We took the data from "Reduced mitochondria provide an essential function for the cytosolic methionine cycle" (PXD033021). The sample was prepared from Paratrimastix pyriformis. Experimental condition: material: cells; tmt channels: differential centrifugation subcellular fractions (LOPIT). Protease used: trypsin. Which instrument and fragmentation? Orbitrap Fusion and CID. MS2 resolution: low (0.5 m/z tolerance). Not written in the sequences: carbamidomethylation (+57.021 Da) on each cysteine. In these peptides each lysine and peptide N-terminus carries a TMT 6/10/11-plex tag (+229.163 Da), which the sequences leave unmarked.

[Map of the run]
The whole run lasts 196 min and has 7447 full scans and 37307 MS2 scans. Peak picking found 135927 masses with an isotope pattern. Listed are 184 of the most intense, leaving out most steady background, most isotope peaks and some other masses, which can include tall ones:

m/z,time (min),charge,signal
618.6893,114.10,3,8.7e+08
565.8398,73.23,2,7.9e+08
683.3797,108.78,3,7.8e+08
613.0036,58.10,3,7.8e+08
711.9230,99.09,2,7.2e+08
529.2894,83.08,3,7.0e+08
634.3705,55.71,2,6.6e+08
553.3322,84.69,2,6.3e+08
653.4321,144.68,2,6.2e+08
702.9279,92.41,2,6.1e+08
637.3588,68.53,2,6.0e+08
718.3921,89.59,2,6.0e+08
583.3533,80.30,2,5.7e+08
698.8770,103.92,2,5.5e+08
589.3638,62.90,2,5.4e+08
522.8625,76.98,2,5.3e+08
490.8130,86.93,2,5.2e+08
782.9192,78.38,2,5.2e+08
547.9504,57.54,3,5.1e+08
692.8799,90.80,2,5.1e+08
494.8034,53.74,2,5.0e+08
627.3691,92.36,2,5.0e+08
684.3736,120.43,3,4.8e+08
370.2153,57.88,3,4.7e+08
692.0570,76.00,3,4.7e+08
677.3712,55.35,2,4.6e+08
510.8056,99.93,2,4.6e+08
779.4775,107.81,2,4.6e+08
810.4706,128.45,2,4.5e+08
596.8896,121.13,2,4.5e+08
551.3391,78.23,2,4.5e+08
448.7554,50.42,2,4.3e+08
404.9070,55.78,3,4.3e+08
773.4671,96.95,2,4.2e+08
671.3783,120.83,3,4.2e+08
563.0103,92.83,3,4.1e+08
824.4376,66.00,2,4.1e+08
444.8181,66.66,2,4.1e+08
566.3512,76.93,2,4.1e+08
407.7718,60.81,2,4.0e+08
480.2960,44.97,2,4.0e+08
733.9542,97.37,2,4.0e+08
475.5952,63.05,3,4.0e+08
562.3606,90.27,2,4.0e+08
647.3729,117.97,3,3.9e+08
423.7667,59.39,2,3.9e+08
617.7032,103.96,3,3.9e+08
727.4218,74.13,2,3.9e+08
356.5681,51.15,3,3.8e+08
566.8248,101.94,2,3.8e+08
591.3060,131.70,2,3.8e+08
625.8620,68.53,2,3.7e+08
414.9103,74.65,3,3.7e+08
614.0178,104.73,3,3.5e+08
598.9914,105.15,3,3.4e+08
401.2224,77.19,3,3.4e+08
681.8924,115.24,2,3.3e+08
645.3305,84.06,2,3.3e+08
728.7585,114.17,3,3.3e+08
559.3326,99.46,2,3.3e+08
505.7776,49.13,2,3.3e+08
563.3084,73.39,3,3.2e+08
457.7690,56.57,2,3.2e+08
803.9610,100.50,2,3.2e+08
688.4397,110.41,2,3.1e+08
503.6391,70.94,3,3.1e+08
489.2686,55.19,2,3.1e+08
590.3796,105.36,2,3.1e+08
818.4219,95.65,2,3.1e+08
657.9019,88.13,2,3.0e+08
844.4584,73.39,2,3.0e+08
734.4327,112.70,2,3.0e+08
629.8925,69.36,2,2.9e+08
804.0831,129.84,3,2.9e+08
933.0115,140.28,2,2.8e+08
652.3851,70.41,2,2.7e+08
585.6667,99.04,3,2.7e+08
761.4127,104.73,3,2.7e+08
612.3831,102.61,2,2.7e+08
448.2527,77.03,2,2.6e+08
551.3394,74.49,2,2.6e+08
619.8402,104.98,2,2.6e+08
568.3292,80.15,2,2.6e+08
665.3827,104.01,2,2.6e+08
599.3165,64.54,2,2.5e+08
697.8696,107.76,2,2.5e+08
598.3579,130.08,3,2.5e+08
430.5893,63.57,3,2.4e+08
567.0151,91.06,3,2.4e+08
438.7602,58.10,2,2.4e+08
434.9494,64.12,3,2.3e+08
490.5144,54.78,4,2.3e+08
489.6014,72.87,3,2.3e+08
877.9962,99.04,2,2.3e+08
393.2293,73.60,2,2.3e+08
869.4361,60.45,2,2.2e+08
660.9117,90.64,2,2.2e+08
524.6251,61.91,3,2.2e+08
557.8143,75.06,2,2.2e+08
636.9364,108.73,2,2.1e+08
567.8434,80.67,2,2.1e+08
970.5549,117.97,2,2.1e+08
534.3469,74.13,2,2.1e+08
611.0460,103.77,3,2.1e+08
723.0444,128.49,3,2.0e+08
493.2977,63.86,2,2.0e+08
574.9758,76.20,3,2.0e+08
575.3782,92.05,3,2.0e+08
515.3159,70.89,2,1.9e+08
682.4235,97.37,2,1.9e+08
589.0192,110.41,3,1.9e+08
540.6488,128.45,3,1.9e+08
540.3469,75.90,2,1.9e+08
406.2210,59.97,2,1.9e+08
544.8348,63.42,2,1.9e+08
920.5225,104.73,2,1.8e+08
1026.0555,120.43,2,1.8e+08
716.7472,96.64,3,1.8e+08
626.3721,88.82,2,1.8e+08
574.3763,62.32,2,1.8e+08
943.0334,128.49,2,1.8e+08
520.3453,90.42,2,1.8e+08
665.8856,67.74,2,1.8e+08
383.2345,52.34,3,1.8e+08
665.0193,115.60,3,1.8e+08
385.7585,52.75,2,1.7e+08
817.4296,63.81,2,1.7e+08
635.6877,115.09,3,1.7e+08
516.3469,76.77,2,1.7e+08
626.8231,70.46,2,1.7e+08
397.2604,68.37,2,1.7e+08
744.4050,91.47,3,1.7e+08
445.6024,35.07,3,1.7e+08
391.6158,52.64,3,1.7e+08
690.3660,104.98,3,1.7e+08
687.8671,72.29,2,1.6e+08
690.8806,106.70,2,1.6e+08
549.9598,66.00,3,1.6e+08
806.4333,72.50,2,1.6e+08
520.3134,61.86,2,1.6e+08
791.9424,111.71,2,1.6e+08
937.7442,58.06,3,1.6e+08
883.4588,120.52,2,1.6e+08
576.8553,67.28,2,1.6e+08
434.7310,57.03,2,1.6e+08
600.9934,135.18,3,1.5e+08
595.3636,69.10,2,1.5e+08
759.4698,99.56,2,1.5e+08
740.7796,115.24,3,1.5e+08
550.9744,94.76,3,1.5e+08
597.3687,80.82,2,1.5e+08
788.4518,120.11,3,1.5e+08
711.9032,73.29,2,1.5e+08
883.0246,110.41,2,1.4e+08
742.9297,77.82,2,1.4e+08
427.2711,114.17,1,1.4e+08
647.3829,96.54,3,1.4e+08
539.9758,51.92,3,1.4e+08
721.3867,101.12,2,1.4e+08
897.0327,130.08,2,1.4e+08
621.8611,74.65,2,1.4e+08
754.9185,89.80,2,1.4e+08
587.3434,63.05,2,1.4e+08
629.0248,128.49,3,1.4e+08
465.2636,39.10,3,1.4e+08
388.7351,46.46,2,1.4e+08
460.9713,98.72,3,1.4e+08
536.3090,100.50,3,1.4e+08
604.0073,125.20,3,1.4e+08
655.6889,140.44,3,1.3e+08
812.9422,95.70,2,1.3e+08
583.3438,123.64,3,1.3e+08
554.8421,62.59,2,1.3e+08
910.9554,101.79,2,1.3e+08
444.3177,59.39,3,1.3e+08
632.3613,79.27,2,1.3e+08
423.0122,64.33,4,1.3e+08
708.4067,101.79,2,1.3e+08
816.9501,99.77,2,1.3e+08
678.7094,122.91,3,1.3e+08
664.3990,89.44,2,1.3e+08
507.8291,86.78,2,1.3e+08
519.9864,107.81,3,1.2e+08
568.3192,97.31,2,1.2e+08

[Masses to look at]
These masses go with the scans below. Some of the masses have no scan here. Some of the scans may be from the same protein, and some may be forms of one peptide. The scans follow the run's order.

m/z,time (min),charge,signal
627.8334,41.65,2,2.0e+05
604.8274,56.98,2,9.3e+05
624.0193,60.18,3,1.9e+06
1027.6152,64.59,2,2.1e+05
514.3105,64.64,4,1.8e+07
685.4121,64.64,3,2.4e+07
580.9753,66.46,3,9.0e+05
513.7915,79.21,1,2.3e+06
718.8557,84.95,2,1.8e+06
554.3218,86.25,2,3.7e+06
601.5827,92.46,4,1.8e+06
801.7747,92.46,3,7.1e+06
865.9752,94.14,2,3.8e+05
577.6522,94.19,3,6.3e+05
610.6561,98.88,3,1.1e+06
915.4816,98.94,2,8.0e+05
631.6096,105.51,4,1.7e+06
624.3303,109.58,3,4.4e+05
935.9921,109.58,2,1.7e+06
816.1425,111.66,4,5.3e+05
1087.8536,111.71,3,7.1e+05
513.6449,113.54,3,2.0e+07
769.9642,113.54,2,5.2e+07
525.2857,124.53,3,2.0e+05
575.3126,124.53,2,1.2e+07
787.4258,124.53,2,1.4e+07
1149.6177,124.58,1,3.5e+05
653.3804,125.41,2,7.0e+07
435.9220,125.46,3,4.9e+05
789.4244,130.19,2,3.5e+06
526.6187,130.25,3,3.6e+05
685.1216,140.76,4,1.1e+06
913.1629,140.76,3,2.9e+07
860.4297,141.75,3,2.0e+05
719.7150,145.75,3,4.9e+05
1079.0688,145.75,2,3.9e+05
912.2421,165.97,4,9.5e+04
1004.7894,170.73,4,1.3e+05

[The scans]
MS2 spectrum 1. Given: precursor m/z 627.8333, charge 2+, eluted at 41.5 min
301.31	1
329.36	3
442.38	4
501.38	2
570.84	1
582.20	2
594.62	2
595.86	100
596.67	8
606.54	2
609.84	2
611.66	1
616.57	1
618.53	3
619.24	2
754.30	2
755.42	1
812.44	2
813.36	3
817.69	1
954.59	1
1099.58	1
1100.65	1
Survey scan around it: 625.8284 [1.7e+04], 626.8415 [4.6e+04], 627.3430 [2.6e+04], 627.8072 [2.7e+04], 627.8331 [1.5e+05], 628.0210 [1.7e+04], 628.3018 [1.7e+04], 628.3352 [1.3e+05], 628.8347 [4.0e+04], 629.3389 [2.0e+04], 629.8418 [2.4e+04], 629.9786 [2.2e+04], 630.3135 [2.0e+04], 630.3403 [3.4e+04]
Sequence: AAECAM[Oxidation]K
Conf.: 0.90
Other candidates: none found
Annotated peaks: y3 594.62, y5++ 442.38, b1 301.31, b3 501.38

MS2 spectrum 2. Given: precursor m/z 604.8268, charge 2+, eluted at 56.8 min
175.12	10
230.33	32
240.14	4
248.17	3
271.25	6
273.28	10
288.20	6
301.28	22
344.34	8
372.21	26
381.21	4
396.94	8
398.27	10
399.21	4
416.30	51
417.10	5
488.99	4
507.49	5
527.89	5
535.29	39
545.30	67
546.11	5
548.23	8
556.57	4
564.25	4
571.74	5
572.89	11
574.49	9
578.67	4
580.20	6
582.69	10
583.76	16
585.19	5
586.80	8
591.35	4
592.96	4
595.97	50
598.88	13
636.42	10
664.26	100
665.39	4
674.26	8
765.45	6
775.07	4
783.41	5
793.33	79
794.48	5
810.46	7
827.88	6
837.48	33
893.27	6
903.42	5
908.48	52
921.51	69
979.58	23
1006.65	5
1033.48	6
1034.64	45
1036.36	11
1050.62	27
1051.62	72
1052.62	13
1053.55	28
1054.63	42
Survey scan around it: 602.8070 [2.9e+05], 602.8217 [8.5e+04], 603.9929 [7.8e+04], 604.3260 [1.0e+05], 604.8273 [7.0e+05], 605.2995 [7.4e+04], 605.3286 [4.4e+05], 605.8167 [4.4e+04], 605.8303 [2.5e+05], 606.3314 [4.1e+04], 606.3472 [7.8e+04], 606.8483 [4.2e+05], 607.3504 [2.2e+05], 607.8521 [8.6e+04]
Sequence: AAYEEQLR
Conf.: 0.99
Other candidates: none found
Annotated peaks: y1 175.12, y2 288.20, y3 416.30, y4 545.30, y6 837.48, y7 908.48, b1 301.28, b2 372.21, b3 535.29, b4 664.26, b5 793.33, b6 921.51, b7 1034.64, y2-NH3 271.25, y3-H2O 398.27, b6-H2O 903.42, a2 344.34, a4 636.42, a5 765.45, a7 1006.65, a1 or y4++ 273.28, precursor-H2O++ 595.97, y4 isotope 546.11, b4 isotope 665.39, b5 isotope 794.48

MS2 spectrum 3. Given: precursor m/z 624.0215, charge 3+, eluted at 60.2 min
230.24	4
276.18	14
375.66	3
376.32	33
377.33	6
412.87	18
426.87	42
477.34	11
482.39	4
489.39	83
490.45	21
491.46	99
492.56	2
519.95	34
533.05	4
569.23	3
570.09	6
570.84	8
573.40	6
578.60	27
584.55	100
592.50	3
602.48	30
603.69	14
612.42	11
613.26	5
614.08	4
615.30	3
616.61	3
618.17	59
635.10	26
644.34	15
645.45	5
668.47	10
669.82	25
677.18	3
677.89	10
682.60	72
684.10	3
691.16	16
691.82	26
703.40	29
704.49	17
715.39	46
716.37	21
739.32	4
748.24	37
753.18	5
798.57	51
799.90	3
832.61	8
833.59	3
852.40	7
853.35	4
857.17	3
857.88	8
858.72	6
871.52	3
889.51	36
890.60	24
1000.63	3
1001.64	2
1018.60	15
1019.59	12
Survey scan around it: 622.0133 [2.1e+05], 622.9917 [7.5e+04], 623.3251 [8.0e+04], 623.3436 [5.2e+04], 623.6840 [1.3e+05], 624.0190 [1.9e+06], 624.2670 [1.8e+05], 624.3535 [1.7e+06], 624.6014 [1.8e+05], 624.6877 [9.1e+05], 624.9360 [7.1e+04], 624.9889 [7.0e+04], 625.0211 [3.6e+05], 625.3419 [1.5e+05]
Sequence: SAGAGAAHEGETIIK
Conf.: 0.99
Other candidates: none found
Annotated peaks: y1 376.32, y2 489.39, y3 602.48, y4 703.40, y5 832.61, y6 889.51, y7 1018.60, y8++ 578.60, y11++ 677.89, b5 573.40, b6 644.34, b7 715.39, b8 852.40, b8++ 426.87, b9++ 491.46, b10++ 519.95, b11++ 584.55, b12++ 635.10, b13++ 691.82, b14++ 748.24, y6-H2O 871.52, y7-H2O 1000.63, precursor-H2O+++ 618.17, y1 isotope 377.33, y2 isotope 490.45, b6 isotope 645.45, y4 isotope 704.49, b7 isotope 716.37, y5 isotope 833.59, b8 isotope 853.35, y6 isotope 890.60, y7-H2O isotope 1001.64, y7 isotope 1019.59

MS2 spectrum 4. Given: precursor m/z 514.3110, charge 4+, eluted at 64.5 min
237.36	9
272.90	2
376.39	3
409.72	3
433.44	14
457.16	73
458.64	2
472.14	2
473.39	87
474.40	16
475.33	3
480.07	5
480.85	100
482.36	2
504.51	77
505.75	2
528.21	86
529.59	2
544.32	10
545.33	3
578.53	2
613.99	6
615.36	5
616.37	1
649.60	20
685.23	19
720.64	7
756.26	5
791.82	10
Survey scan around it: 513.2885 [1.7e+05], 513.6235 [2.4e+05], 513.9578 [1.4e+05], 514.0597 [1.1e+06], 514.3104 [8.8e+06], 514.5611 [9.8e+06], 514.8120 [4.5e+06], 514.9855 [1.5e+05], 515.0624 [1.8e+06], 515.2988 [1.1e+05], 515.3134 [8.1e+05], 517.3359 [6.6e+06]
Sequence: KEEAAPAAAAAAAPK
Conf.: 0.99
Other candidates: none found
Annotated peaks: y1 376.39, y2 473.39, y2++ 237.36, y3 544.32, y4 615.36, b7++ 578.53, b8++ 613.99, b9++ 649.60, b10++ 685.23, b11++ 720.64, b12++ 756.26, b13++ 791.82, y2 isotope 474.40, y3 isotope 545.33, y4 isotope 616.37

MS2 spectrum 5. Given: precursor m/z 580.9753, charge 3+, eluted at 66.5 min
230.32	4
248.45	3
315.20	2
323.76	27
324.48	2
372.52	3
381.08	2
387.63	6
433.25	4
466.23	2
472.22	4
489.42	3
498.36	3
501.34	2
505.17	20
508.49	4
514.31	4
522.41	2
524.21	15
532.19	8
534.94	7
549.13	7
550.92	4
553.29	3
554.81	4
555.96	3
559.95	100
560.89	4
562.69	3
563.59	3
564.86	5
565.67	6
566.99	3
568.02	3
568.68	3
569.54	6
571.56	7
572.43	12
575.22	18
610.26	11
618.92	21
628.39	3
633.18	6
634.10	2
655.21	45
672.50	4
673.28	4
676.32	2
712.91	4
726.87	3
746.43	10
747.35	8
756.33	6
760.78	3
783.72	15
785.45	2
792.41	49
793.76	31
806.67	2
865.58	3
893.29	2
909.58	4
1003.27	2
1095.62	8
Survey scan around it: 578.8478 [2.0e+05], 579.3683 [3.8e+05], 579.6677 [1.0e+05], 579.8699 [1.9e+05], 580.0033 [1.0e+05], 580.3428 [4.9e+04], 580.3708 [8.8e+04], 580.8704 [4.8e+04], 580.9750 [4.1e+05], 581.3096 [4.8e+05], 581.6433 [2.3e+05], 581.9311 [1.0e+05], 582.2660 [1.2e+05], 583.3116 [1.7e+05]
Sequence: CDQLFSDNKR
Conf.: 0.99
Other candidates: none found
Annotated peaks: y2 532.19, y3++ 323.76, y6++ 498.36, y7++ 554.81, y8++ 618.92, y9++ 676.32, b2 505.17, b3 633.18, b4 746.43, b5 893.29, b7 1095.62, b9++ 783.72, y3-H2O 628.39, y8-NH3++ or y8-H2O++ 610.26, precursor-H2O+++ 575.22, b3 isotope 634.10

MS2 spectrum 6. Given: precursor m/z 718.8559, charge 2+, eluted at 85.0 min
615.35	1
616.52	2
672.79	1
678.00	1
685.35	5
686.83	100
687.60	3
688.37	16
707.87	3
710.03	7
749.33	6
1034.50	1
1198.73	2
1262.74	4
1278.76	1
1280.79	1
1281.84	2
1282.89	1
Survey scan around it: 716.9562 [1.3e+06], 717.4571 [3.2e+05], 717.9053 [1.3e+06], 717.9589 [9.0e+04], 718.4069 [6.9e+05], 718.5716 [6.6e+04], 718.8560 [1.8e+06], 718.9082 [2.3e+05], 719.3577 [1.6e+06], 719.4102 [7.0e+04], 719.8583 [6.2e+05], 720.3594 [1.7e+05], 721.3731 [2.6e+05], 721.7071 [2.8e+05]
Sequence: EQM[Oxidation]DWVLDR
Conf.: 0.90
Other candidates: none found
Annotated peaks: y5 688.37, b4 749.33, b6 1034.50, b8 1262.74, precursor-H2O++ 710.03

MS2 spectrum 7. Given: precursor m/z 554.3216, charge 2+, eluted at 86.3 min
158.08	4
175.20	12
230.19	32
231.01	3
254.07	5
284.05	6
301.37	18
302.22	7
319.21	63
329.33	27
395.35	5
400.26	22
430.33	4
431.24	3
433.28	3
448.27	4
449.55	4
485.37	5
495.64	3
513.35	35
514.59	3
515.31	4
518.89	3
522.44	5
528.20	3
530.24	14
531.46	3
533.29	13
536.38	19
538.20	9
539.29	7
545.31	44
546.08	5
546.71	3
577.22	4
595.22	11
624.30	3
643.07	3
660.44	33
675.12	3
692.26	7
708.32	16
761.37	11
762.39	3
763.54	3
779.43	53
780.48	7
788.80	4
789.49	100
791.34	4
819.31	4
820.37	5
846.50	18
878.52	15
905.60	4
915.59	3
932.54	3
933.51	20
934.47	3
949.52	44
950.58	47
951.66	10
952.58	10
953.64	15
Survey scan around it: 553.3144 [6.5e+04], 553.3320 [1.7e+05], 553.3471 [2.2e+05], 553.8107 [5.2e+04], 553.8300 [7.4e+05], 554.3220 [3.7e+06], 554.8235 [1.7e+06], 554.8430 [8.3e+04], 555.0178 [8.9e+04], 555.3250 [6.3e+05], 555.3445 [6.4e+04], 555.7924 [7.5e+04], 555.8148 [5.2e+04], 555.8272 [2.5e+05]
Sequence: VALFEGSR
Conf.: 0.99
Other candidates: none found
Annotated peaks: y1 175.20, y3 319.21, y4 448.27, y5 595.22, y6 708.32, y7 779.43, b1 329.33, b2 400.26, b3 513.35, b4 660.44, b5 789.49, b6 846.50, b7 933.51, y1-NH3 158.08, y5-H2O 577.22, y7-H2O 761.37, b7-H2O 915.59, a1 301.37, a3 485.37, precursor-H2O++ 545.31, y7 isotope 780.48, b7 isotope 934.47

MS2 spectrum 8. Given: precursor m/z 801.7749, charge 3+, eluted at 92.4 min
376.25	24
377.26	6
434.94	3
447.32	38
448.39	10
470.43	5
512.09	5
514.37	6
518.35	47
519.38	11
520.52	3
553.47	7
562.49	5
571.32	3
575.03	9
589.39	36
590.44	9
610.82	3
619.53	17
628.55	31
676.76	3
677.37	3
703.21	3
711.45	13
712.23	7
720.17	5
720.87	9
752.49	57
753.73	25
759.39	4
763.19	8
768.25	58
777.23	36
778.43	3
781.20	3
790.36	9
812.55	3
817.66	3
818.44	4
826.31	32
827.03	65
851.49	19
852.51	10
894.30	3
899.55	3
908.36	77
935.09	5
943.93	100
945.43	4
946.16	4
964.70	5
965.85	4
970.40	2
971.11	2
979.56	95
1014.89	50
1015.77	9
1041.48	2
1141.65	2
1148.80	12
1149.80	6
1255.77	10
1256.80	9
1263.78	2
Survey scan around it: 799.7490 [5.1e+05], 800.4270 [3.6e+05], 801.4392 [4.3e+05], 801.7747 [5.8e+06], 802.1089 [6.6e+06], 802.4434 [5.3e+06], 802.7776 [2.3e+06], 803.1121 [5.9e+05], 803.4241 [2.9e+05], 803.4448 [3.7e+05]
Sequence: FHPQEATTNPSLVYAAAK
Conf.: 0.99
Other candidates: none found
Annotated peaks: y1 376.25, y2 447.32, y3 518.35, y4 589.39, y5 752.49, y6 851.49, y7 964.70, y9 1148.80, y9++ 575.03, y16++ 945.43, b2 514.37, b6++ 470.43, b8 1141.65, b9 1255.77, b9++ 628.55, b12++ 777.23, b13++ 826.31, b14++ 908.36, b15++ 943.93, b17++ 1014.89, b9-H2O++ 619.53, a4 or b11-H2O++ 711.45, y13++ or b12-H2O++ 768.25, y2 isotope 448.39, y3 isotope 519.38, y4 isotope 590.44, y6 isotope 852.51, y9 isotope 1149.80, b9 isotope 1256.80

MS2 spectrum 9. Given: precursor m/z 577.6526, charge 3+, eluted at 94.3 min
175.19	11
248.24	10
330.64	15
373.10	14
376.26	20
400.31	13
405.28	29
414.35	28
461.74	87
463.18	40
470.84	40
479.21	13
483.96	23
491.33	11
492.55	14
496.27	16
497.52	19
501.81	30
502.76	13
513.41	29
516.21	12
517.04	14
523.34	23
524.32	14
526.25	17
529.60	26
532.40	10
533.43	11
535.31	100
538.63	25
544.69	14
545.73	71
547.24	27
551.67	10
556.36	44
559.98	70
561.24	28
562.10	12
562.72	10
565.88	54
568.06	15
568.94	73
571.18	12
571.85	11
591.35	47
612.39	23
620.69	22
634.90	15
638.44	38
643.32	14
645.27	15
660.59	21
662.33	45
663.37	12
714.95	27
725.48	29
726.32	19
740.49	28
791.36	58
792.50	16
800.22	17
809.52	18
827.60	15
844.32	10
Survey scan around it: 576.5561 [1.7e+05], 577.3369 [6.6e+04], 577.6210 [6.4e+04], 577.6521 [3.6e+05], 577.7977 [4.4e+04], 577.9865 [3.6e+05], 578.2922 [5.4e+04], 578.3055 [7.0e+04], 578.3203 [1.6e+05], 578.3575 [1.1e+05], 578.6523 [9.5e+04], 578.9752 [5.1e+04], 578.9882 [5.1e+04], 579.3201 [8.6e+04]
Sequence: AVLVQSLEAQCQR
Conf.: 0.99
Other candidates: none found
Annotated peaks: y1 175.19, y3 463.18, y4 591.35, y5 662.33, y6 791.36, y8++ 496.27, b2 400.31, b3 513.41, b4 612.39, b5 740.49, b6 827.60, b6++ 414.35, b7++ 470.84, b8++ 535.31, b10++ 634.90, b11++ 714.95, y5-NH3 645.27, b6-H2O 809.52, b7-H2O++ 461.74, precursor-H2O+++ 571.85, y5 isotope 663.37, y6 isotope 792.50

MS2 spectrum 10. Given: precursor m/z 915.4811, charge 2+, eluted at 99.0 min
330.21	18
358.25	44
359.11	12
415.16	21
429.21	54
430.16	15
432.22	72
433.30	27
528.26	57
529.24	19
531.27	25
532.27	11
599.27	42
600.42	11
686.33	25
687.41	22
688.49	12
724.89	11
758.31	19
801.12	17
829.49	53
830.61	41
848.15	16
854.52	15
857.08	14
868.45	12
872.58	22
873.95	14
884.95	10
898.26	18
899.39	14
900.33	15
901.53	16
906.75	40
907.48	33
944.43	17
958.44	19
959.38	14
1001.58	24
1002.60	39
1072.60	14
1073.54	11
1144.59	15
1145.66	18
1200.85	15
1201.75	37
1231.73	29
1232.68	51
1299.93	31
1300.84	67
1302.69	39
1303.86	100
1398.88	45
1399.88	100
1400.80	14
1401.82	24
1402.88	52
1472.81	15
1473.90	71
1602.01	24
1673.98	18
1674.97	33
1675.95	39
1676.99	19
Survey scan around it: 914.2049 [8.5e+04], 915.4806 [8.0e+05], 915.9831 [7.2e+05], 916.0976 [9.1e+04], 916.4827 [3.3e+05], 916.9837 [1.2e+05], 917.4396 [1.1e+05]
Sequence: QAVASWEAQVVPCR
Conf.: 0.99
Other candidates: none found
Annotated peaks: y3 432.22, y4 531.27, y6 758.31, y7 829.49, y8 958.44, y9 1144.59, y10 1231.73, y11 1302.69, y12 1401.82, y13 1472.81, b1 358.25, b2 429.21, b3 528.26, b4 599.27, b5 686.33, b6 872.58, b7 1001.58, b8 1072.60, b9 1200.85, b10 1299.93, b11 1398.88, b6-H2O 854.52, a1 330.21, y3-NH3 or y7++ 415.16, precursor-H2O++ 906.75, b1 isotope 359.11, b2 isotope 430.16, y3 isotope 433.30, b3 isotope 529.24, y4 isotope 532.27, b4 isotope 600.42, y8 isotope 959.38, b8 isotope 1073.54

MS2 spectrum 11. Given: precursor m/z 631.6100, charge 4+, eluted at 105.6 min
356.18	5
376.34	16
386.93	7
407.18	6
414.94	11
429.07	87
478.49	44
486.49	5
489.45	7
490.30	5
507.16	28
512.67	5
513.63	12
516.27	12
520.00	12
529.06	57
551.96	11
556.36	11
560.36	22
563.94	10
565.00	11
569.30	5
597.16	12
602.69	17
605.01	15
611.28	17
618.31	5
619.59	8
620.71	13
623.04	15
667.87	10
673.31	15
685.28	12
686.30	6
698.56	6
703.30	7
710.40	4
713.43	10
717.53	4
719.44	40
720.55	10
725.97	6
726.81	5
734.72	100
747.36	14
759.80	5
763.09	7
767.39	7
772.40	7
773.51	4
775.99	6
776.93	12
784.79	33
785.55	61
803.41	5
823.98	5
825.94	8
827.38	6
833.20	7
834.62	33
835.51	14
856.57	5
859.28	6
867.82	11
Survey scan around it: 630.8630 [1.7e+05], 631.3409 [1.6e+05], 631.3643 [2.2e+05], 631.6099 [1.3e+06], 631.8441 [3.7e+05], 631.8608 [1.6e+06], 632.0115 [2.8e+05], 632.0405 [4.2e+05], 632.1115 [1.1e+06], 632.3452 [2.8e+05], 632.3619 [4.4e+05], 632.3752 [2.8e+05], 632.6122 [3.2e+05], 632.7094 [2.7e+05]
Sequence: IAAAYHVTPLEGVLSHQMK
Conf.: 0.99
Other candidates: none found
Annotated peaks: y1 376.34, y2 507.16, y4 772.40, y8++ 565.00, y11++ 734.72, y12++ 784.79, y13++ 834.62, y14+++ 602.69, b4 556.36, b5 719.44, b6 856.57, b6++ 429.07, b7++ 478.49, b8++ 529.06, b14++ 833.20, b17+++ 673.31, b5 isotope 720.55, y4 isotope 773.51

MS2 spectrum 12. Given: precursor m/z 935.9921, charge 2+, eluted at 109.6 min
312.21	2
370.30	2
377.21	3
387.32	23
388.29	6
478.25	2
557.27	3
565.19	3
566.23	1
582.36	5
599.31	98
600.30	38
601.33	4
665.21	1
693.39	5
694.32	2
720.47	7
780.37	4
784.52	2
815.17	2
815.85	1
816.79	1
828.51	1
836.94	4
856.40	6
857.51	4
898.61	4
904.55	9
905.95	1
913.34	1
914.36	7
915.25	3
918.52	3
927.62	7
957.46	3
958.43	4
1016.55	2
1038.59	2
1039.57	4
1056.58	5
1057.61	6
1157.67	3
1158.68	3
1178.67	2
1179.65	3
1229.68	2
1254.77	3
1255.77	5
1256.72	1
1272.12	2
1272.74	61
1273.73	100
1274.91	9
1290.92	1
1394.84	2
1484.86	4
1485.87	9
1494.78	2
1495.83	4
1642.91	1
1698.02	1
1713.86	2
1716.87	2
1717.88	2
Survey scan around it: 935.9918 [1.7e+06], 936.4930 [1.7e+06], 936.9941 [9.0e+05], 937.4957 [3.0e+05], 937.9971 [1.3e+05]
Sequence: FTSQYTVTDPDVLR
Conf.: 0.99
Other candidates: none found
Annotated peaks: y3 387.32, y5 599.31, y8 914.36, y10 1178.67, b1 377.21, b3 565.19, b4 693.39, b5 856.40, b6 957.46, b7 1056.58, b8 1157.67, b9 1272.74, b11 1484.86, y5-NH3 582.36, b7-H2O 1038.59, b7-NH3 1039.57, b9-H2O 1254.77, b9-NH3 1255.77, y3 isotope 388.29, b3 isotope 566.23, y5 isotope 600.30, b4 isotope 694.32, b5 isotope 857.51, y8 isotope 915.25, b9-NH3 isotope 1256.72

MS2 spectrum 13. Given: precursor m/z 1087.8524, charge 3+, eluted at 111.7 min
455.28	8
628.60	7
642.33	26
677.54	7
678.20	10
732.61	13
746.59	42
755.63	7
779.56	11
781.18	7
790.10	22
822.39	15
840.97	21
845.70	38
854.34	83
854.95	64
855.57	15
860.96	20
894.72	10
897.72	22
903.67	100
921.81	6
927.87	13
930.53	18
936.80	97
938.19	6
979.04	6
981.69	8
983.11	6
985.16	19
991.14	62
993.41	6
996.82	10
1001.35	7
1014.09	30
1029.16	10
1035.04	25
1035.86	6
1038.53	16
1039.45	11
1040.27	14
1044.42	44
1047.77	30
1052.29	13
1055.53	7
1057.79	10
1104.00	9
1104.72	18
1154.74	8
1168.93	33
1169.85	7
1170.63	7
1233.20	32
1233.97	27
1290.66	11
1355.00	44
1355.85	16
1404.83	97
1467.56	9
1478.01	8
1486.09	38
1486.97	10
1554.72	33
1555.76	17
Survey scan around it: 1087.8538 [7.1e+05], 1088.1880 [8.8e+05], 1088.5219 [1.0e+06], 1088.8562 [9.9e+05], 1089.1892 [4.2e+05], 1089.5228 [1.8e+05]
Sequence: VIMNRPTIEAHSEPCEIEENEVYCL
Conf.: 0.99
Other candidates: none found
Annotated peaks: y3 455.28, y8 1055.53, y12 1554.72, y24++ 1467.56, b8 1154.74, b10++ 678.20, b11++ 746.59, b12++ 790.10, b13++ 854.34, b15++ 983.11, b16++ 1047.77, b19++ 1233.20, b22+++ 936.80, b23++ 1486.09, b23+++ 991.14, b24+++ 1044.42, b12-H2O++ 781.18, b13-H2O++ 845.70, y6-H2O or b18+++ 779.56, b18++ or y9 1168.93, b10 or b21++ 1355.00, y12 isotope 1555.76

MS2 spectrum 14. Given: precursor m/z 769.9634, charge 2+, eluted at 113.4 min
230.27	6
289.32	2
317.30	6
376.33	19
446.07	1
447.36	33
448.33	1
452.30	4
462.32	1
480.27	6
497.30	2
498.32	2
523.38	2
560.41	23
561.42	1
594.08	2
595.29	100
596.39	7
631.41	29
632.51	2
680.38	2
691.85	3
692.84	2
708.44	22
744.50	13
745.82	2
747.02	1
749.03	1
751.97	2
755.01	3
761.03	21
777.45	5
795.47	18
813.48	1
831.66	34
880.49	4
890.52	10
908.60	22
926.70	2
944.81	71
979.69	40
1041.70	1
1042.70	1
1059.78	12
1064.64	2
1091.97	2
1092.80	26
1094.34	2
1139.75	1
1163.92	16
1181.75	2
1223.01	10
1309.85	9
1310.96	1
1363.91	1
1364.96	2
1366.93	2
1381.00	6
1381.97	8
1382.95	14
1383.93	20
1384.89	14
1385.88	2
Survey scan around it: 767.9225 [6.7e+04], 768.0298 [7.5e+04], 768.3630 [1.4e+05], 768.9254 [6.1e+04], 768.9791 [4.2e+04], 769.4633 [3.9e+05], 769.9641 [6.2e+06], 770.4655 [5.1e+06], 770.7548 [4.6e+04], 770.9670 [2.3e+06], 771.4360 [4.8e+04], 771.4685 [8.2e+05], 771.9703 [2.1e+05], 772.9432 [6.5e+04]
Sequence: SYDISLAIAK
Conf.: 0.99
Other candidates: none found
Annotated peaks: y1 376.33, y2 447.36, y3 560.41, y4 631.41, y5 744.50, y6 831.66, y7 944.81, y8 1059.78, y9 1223.01, b1 317.30, b2 480.27, b3 595.29, b4 708.44, b5 795.47, b6 908.60, b7 979.69, b8 1092.80, b9 1163.92, b5-H2O 777.45, b6-H2O 890.52, a2 452.30, a4 680.38, a6 880.49, precursor-H2O++ 761.03, y2 isotope 448.33, y3 isotope 561.42, b3 isotope 596.39, y4 isotope 632.51

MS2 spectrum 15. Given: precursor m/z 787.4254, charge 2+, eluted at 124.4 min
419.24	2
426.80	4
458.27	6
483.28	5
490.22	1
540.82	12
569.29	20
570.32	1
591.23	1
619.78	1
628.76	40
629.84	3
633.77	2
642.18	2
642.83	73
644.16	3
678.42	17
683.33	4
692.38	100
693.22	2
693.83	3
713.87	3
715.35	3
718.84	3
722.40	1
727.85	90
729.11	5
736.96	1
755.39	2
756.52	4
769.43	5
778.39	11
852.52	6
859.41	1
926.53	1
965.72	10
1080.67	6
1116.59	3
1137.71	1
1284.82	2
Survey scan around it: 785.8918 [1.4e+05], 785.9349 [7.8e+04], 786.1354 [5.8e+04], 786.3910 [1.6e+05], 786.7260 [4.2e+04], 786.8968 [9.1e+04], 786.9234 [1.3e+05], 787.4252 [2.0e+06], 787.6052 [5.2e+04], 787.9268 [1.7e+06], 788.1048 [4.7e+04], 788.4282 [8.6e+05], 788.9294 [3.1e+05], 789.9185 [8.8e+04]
Sequence: IDLGSHIDGFVAT
Conf.: 0.99
Other candidates: none found
Annotated peaks: y11 1116.59, b2 458.27, b4 628.76, b5 715.35, b6 852.52, b6++ 426.80, b7 965.72, b7++ 483.28, b8 1080.67, b8++ 540.82, b9 1137.71, b9++ 569.29, b10 1284.82, b10++ 642.83, b11++ 692.38, b12++ 727.85, precursor-H2O++ 778.39, b4 isotope 629.84

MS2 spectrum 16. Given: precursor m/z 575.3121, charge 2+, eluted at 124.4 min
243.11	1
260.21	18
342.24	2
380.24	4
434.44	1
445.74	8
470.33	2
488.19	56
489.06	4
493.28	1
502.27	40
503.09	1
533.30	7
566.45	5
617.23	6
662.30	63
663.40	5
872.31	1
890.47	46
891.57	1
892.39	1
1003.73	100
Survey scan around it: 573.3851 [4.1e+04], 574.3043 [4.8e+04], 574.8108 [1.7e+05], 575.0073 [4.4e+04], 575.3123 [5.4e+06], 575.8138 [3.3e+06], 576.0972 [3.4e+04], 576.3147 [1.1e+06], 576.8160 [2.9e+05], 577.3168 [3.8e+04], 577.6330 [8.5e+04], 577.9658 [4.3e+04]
Sequence: GFVEPMLQ
Conf.: 0.99
Other candidates: none found
Annotated peaks: y2 260.21, y4 488.19, y5 617.23, b3 533.30, b4 662.30, b6 890.47, b7 1003.73, precursor-H2O++ 566.45, y4 isotope 489.06, b4 isotope 663.40, b6 isotope 891.57

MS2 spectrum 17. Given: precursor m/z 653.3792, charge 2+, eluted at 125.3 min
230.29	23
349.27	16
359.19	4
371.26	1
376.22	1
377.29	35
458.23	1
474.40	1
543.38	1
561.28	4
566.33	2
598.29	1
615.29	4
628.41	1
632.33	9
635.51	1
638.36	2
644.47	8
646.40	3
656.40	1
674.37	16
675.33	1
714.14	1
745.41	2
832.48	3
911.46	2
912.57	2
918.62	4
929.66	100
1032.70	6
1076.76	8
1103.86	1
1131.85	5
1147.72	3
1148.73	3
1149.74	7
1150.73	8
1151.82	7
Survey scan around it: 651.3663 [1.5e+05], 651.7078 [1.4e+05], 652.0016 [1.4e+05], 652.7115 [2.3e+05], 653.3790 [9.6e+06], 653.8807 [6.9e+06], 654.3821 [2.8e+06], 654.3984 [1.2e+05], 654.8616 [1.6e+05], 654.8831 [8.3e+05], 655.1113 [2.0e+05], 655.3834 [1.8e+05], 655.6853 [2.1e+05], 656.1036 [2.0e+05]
Sequence: FPSLPFNVR
Conf.: 0.99
Other candidates: none found
Annotated peaks: y5 632.33, y7 832.48, y8 929.66, b1 377.29, b3 561.28, b4 674.37, b6 918.62, b7 1032.70, b8 1131.85, y5-NH3 615.29, a1 349.27, a4 646.40, precursor-H2O++ 644.47, b4 isotope 675.33

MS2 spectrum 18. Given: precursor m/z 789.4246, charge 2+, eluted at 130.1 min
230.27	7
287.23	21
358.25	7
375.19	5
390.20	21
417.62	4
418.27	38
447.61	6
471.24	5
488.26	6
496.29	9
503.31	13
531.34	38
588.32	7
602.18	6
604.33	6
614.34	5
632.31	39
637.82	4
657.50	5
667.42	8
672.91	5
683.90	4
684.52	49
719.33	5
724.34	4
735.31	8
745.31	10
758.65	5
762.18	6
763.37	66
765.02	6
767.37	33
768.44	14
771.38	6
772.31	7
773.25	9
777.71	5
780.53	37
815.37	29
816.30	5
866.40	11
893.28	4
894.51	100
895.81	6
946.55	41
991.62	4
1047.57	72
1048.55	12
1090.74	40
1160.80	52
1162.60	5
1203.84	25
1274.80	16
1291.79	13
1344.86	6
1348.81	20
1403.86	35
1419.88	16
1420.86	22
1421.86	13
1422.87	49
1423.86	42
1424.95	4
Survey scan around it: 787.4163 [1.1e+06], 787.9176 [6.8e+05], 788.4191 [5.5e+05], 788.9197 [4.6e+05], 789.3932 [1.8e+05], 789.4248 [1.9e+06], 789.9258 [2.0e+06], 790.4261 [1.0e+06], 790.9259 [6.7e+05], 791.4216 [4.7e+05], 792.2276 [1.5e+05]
Sequence: GMLTMMPVLAER
Conf.: 0.99
Other candidates: none found
Annotated peaks: y3 375.19, y4 488.26, y6 684.52, y7 815.37, y8 946.55, y9 1047.57, y10 1160.80, y11 1291.79, b1 287.23, b2 418.27, b3 531.34, b4 632.31, b5 763.37, b6 894.51, b7 991.62, b8 1090.74, b9 1203.84, b10 1274.80, b11 1403.86, y3-NH3 358.25, y4-NH3 471.24, y6-NH3 667.42, b4-H2O 614.34, b5-H2O 745.31, a2 390.20, a3 503.31, a4 604.33, precursor-H2O++ 780.53, y7 isotope 816.30, y9 isotope 1048.55

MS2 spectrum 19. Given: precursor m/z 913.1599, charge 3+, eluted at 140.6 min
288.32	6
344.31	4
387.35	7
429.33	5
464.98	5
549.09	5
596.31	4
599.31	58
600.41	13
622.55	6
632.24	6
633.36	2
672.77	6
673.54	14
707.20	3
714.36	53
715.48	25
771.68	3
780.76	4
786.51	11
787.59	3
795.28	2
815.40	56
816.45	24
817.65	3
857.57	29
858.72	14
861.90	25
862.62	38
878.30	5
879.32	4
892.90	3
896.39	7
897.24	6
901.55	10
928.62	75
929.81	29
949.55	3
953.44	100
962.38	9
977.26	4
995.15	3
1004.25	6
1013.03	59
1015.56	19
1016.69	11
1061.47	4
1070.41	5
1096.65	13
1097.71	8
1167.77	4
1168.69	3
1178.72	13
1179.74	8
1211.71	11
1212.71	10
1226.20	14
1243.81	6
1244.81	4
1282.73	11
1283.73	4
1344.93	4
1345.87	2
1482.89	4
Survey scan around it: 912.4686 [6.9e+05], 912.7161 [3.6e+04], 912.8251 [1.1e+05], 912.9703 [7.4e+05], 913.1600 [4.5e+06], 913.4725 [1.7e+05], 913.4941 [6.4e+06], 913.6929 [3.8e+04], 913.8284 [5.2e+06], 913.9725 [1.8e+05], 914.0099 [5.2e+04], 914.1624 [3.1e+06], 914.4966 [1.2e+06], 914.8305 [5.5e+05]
Against scan 12, the neutral mass is about 866.49 Da heavier. Shared peaks include scan 12's y3, y5 and y10. Moved by the same mass: that scan's b1 to 1243.81 (b11 here).
Sequence: ITGTALAAPAFTSQYTVTDPDVLR
Conf.: 0.99
Other candidates: none found
Annotated peaks: y2 288.32, y3 387.35, y5 599.31, y6 714.36, y7 815.40, y9 1015.56, y10 1178.72, b6 786.51, b7 857.57, b8 928.62, b10 1096.65, b11 1243.81, b12 1344.93, b15++ 861.90, b17++ 962.38, b18++ 1013.03, y5 isotope 600.41, y6 isotope 715.48, b6 isotope 787.59, y7 isotope 816.45, b7 isotope 858.72, b8 isotope 929.81, y9 isotope 1016.69, b10 isotope 1097.71, y10 isotope 1179.74, b11 isotope 1244.81, b12 isotope 1345.87

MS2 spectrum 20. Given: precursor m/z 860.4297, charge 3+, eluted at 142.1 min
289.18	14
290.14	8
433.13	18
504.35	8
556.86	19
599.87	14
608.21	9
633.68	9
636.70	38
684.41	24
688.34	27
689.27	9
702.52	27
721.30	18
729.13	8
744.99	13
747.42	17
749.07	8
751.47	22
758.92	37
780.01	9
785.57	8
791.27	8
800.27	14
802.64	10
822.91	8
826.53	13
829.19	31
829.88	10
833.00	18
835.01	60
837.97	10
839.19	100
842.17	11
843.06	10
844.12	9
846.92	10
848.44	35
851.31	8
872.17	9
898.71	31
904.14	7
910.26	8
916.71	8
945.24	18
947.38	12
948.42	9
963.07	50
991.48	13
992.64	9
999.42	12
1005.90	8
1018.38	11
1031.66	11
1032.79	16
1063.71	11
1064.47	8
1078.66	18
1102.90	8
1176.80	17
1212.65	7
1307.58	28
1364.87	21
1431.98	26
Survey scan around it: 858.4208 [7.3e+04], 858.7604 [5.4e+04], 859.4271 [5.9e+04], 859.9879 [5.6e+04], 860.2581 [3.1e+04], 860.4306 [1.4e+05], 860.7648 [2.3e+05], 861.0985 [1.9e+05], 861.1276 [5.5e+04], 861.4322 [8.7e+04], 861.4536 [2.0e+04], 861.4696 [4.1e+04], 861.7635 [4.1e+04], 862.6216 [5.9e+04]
Sequence: MGLSEMISHGMLTMM[Oxidation]PVLAER
Conf.: 0.55
Other candidates: MGLSEMISHGMLTM[Oxidation]MPVLAER (confidence 0.45)
Too few site-determining ions to place the modification firmly.
Annotated peaks for the leading candidate: y6 684.41, y9 1063.71, y10 1176.80, y11 1307.58, y12 1364.87, y13++ 751.47, y15++ 851.31, b5 747.42, b7 991.48, b8 1078.66, b10++ 636.70, b11++ 702.52, b12++ 758.92, b7 isotope 992.64

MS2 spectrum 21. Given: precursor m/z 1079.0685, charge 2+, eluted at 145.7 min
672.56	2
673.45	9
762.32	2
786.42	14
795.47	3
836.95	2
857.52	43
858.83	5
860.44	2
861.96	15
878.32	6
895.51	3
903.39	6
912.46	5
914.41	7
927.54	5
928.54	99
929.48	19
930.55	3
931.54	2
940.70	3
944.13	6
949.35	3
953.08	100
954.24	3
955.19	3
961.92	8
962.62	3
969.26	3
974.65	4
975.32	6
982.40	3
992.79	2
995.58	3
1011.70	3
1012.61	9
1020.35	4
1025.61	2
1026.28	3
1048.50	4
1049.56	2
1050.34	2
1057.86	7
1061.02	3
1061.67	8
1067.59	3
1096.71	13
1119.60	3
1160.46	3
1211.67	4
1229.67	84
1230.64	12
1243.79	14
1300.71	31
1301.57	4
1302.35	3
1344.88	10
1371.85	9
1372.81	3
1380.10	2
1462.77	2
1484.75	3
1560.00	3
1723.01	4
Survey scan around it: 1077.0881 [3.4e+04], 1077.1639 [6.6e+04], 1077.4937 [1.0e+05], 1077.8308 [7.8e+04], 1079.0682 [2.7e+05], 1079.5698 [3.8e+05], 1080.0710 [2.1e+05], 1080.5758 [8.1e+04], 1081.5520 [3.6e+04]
Relative to scan 19, this peptide measures about 580.34 Da lighter. Shared peaks include scan 19's b6, b7, b8, b10, b11 and b12.
Sequence: ITGTALAAPAFTSQYTVTD
Conf.: 0.99
Other candidates: none found
Annotated peaks: y8 914.41, y9 1061.67, y11 1229.67, y12 1300.71, y13 1371.85, y14 1484.75, b5 673.45, b6 786.42, b7 857.52, b8 928.54, b9 1025.61, b10 1096.71, b11 1243.79, b12 1344.88, b14 1560.00, b15 1723.01, y7-H2O 795.47, y11-H2O 1211.67, b8 isotope 929.48, y11 isotope 1230.64, y12 isotope 1301.57, y13 isotope 1372.81

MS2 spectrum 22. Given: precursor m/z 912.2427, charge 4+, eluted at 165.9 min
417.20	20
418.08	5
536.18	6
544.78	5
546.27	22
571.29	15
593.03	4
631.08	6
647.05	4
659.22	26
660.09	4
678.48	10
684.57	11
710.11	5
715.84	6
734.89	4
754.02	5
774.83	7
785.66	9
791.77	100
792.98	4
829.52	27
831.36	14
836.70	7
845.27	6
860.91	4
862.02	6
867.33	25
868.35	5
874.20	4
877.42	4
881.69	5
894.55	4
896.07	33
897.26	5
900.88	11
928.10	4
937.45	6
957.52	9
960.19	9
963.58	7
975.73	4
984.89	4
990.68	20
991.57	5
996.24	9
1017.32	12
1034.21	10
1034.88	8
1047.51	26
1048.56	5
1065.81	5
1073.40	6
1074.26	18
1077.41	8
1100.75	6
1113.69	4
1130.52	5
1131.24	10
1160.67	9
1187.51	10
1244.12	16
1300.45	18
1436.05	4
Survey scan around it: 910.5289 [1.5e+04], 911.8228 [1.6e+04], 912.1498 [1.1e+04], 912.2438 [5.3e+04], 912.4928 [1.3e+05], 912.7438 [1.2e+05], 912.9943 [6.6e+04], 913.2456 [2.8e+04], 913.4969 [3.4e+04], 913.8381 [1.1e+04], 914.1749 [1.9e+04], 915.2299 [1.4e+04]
Sequence: KTEASIAEMELEQNLNLLISDSVLEGGQR
Conf.: 0.99
Other candidates: none found
Annotated peaks: y4 417.20, y5 546.27, y6 659.22, y10 1047.51, y11 1160.67, y22++ 1244.12, b6++ 544.78, b11++ 831.36, b12++ 896.07, b13++ 960.19, b14++ 1017.32, b16++ 1130.52, b17++ 1187.51, b19++ 1300.45, b5-H2O 957.52, y4 isotope 418.08, y6 isotope 660.09, y10 isotope 1048.56

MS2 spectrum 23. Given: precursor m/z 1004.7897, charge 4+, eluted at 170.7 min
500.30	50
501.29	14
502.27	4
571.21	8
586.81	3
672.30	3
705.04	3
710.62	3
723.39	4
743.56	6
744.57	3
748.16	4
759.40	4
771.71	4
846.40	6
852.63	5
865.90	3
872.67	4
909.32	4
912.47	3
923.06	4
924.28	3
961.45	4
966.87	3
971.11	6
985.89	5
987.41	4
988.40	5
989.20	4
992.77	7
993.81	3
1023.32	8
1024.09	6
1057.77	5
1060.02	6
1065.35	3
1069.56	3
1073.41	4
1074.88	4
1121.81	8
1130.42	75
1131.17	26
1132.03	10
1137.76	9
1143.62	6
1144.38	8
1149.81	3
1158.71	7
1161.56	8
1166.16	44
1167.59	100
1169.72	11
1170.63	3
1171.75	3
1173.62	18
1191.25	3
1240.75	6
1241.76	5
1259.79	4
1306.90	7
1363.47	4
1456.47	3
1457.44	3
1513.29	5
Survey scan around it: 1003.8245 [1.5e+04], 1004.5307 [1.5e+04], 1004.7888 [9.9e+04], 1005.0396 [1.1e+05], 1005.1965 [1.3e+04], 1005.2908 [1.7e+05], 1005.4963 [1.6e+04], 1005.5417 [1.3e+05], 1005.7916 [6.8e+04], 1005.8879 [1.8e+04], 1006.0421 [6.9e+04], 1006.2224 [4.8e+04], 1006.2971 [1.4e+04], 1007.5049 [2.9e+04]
Sequence: TKEEILELAGCDNLTIAPALLDALM[Oxidation]SSTAPVER
Conf.: 0.90
Other candidates: none found
Annotated peaks: y4 500.30, y5 571.21, y6 672.30, y7 759.40, y8 846.40, b14++ 1023.32, b16++ 1130.42, y4 isotope 501.29

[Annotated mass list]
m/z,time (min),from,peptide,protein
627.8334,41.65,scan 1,AAECAM[Oxidation]K,ERBB-3 BINDING PROTEIN 1 (A0ABQ8UAZ9)
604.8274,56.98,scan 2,AAYEEQLR,Uncharacterized protein (A0ABQ8UX58)
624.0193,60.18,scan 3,SAGAGAAHEGETIIK,ERBB-3 BINDING PROTEIN 1 (A0ABQ8UAZ9)
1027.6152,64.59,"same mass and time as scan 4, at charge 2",KEEAAPAAAAAAAPK,ERBB-3 BINDING PROTEIN 1 (A0ABQ8UAZ9)
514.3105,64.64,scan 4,KEEAAPAAAAAAAPK,ERBB-3 BINDING PROTEIN 1 (A0ABQ8UAZ9)
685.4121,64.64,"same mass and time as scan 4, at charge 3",KEEAAPAAAAAAAPK,ERBB-3 BINDING PROTEIN 1 (A0ABQ8UAZ9)
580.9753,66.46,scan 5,CDQLFSDNKR,Uncharacterized protein (A0ABQ8UX58)
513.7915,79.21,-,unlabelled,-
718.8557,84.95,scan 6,EQM[Oxidation]DWVLDR,Transaldolase (A0ABQ8UW30)
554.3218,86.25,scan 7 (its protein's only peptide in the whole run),VALFEGSR,UDP-N-acetylglucosamine transferase subunit ALG14 (A0ABQ8URT7) (rests on one peptide)
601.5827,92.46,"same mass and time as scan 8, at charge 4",FHPQEATTNPSLVYAAAK,Transaldolase (A0ABQ8UW30)
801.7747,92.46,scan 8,FHPQEATTNPSLVYAAAK,Transaldolase (A0ABQ8UW30)
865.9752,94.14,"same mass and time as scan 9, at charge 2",AVLVQSLEAQCQR,Uncharacterized protein (A0ABQ8UX58)
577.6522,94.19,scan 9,AVLVQSLEAQCQR,Uncharacterized protein (A0ABQ8UX58)
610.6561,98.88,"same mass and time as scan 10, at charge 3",QAVASWEAQVVPCR,Ubiquitin carboxyl-terminal hydrolase (A0ABQ8UTS0)
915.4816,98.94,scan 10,QAVASWEAQVVPCR,Ubiquitin carboxyl-terminal hydrolase (A0ABQ8UTS0)
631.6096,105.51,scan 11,IAAAYHVTPLEGVLSHQMK,ERBB-3 BINDING PROTEIN 1 (A0ABQ8UAZ9)
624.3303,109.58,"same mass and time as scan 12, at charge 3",FTSQYTVTDPDVLR,ERBB-3 BINDING PROTEIN 1 (A0ABQ8UAZ9)
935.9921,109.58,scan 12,FTSQYTVTDPDVLR,ERBB-3 BINDING PROTEIN 1 (A0ABQ8UAZ9)
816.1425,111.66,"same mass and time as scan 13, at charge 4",VIMNRPTIEAHSEPCEIEENEVYCL,ERBB-3 BINDING PROTEIN 1 (A0ABQ8UAZ9)
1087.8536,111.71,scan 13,VIMNRPTIEAHSEPCEIEENEVYCL,ERBB-3 BINDING PROTEIN 1 (A0ABQ8UAZ9)
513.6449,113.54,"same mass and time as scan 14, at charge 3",SYDISLAIAK,ERBB-3 BINDING PROTEIN 1 (A0ABQ8UAZ9)
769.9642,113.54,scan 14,SYDISLAIAK,ERBB-3 BINDING PROTEIN 1 (A0ABQ8UAZ9)
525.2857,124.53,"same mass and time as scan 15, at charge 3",IDLGSHIDGFVAT,ERBB-3 BINDING PROTEIN 1 (A0ABQ8UAZ9)
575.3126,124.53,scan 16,GFVEPMLQ,Transaldolase (A0ABQ8UW30)
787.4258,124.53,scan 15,IDLGSHIDGFVAT,ERBB-3 BINDING PROTEIN 1 (A0ABQ8UAZ9)
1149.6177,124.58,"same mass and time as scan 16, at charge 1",GFVEPMLQ,Transaldolase (A0ABQ8UW30)
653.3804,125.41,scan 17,FPSLPFNVR,ERBB-3 BINDING PROTEIN 1 (A0ABQ8UAZ9)
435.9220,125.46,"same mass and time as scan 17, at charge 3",FPSLPFNVR,ERBB-3 BINDING PROTEIN 1 (A0ABQ8UAZ9)
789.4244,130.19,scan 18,GMLTMMPVLAER,ERBB-3 BINDING PROTEIN 1 (A0ABQ8UAZ9)
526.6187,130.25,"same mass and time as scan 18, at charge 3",GMLTMMPVLAER,ERBB-3 BINDING PROTEIN 1 (A0ABQ8UAZ9)
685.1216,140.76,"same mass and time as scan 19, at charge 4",ITGTALAAPAFTSQYTVTDPDVLR,ERBB-3 BINDING PROTEIN 1 (A0ABQ8UAZ9)
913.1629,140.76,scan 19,ITGTALAAPAFTSQYTVTDPDVLR,ERBB-3 BINDING PROTEIN 1 (A0ABQ8UAZ9)
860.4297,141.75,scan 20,MGLSEMISHGMLTMM[Oxidation]PVLAER (site uncertain),ERBB-3 BINDING PROTEIN 1 (A0ABQ8UAZ9)
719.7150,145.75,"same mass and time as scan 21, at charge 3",ITGTALAAPAFTSQYTVTD,ERBB-3 BINDING PROTEIN 1 (A0ABQ8UAZ9)
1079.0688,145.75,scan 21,ITGTALAAPAFTSQYTVTD,ERBB-3 BINDING PROTEIN 1 (A0ABQ8UAZ9)
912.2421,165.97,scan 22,KTEASIAEMELEQNLNLLISDSVLEGGQR,Ubiquitin carboxyl-terminal hydrolase (A0ABQ8UTS0)
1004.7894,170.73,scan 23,TKEEILELAGCDNLTIAPALLDALM[Oxidation]SSTAPVER,Transaldolase (A0ABQ8UW30)

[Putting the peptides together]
- Scans 1, 3, 4, 11, 12, 13, 14, 15, 17, 18, 19, 20 and 21: 13 peptides of ERBB-3 BINDING PROTEIN 1 (PAPYR_8289, A0ABQ8UAZ9). These scans cover residues 142-156, 192-204, 228-234, 242-270, 279-303, 350-358, 367-387, 409-432 and 448-462 of its 466 residues.
- Scans 2, 5 and 9: 3 peptides of Uncharacterized protein (PAPYR_306, A0ABQ8UX58). These scans cover residues 126-135, 436-448 and 605-612 of its 728 residues.
- Scans 6, 8, 16 and 23: 4 peptides of Transaldolase (PAPYR_925, A0ABQ8UW30). These scans cover residues 517-534, 559-567, 720-752 and 805-812 of its 812 residues.
- Scans 10 and 22: 2 peptides of Ubiquitin carboxyl-terminal hydrolase (PAPYR_1469, A0ABQ8UTS0). These scans cover residues 156-169 and 281-309 of its 849 residues.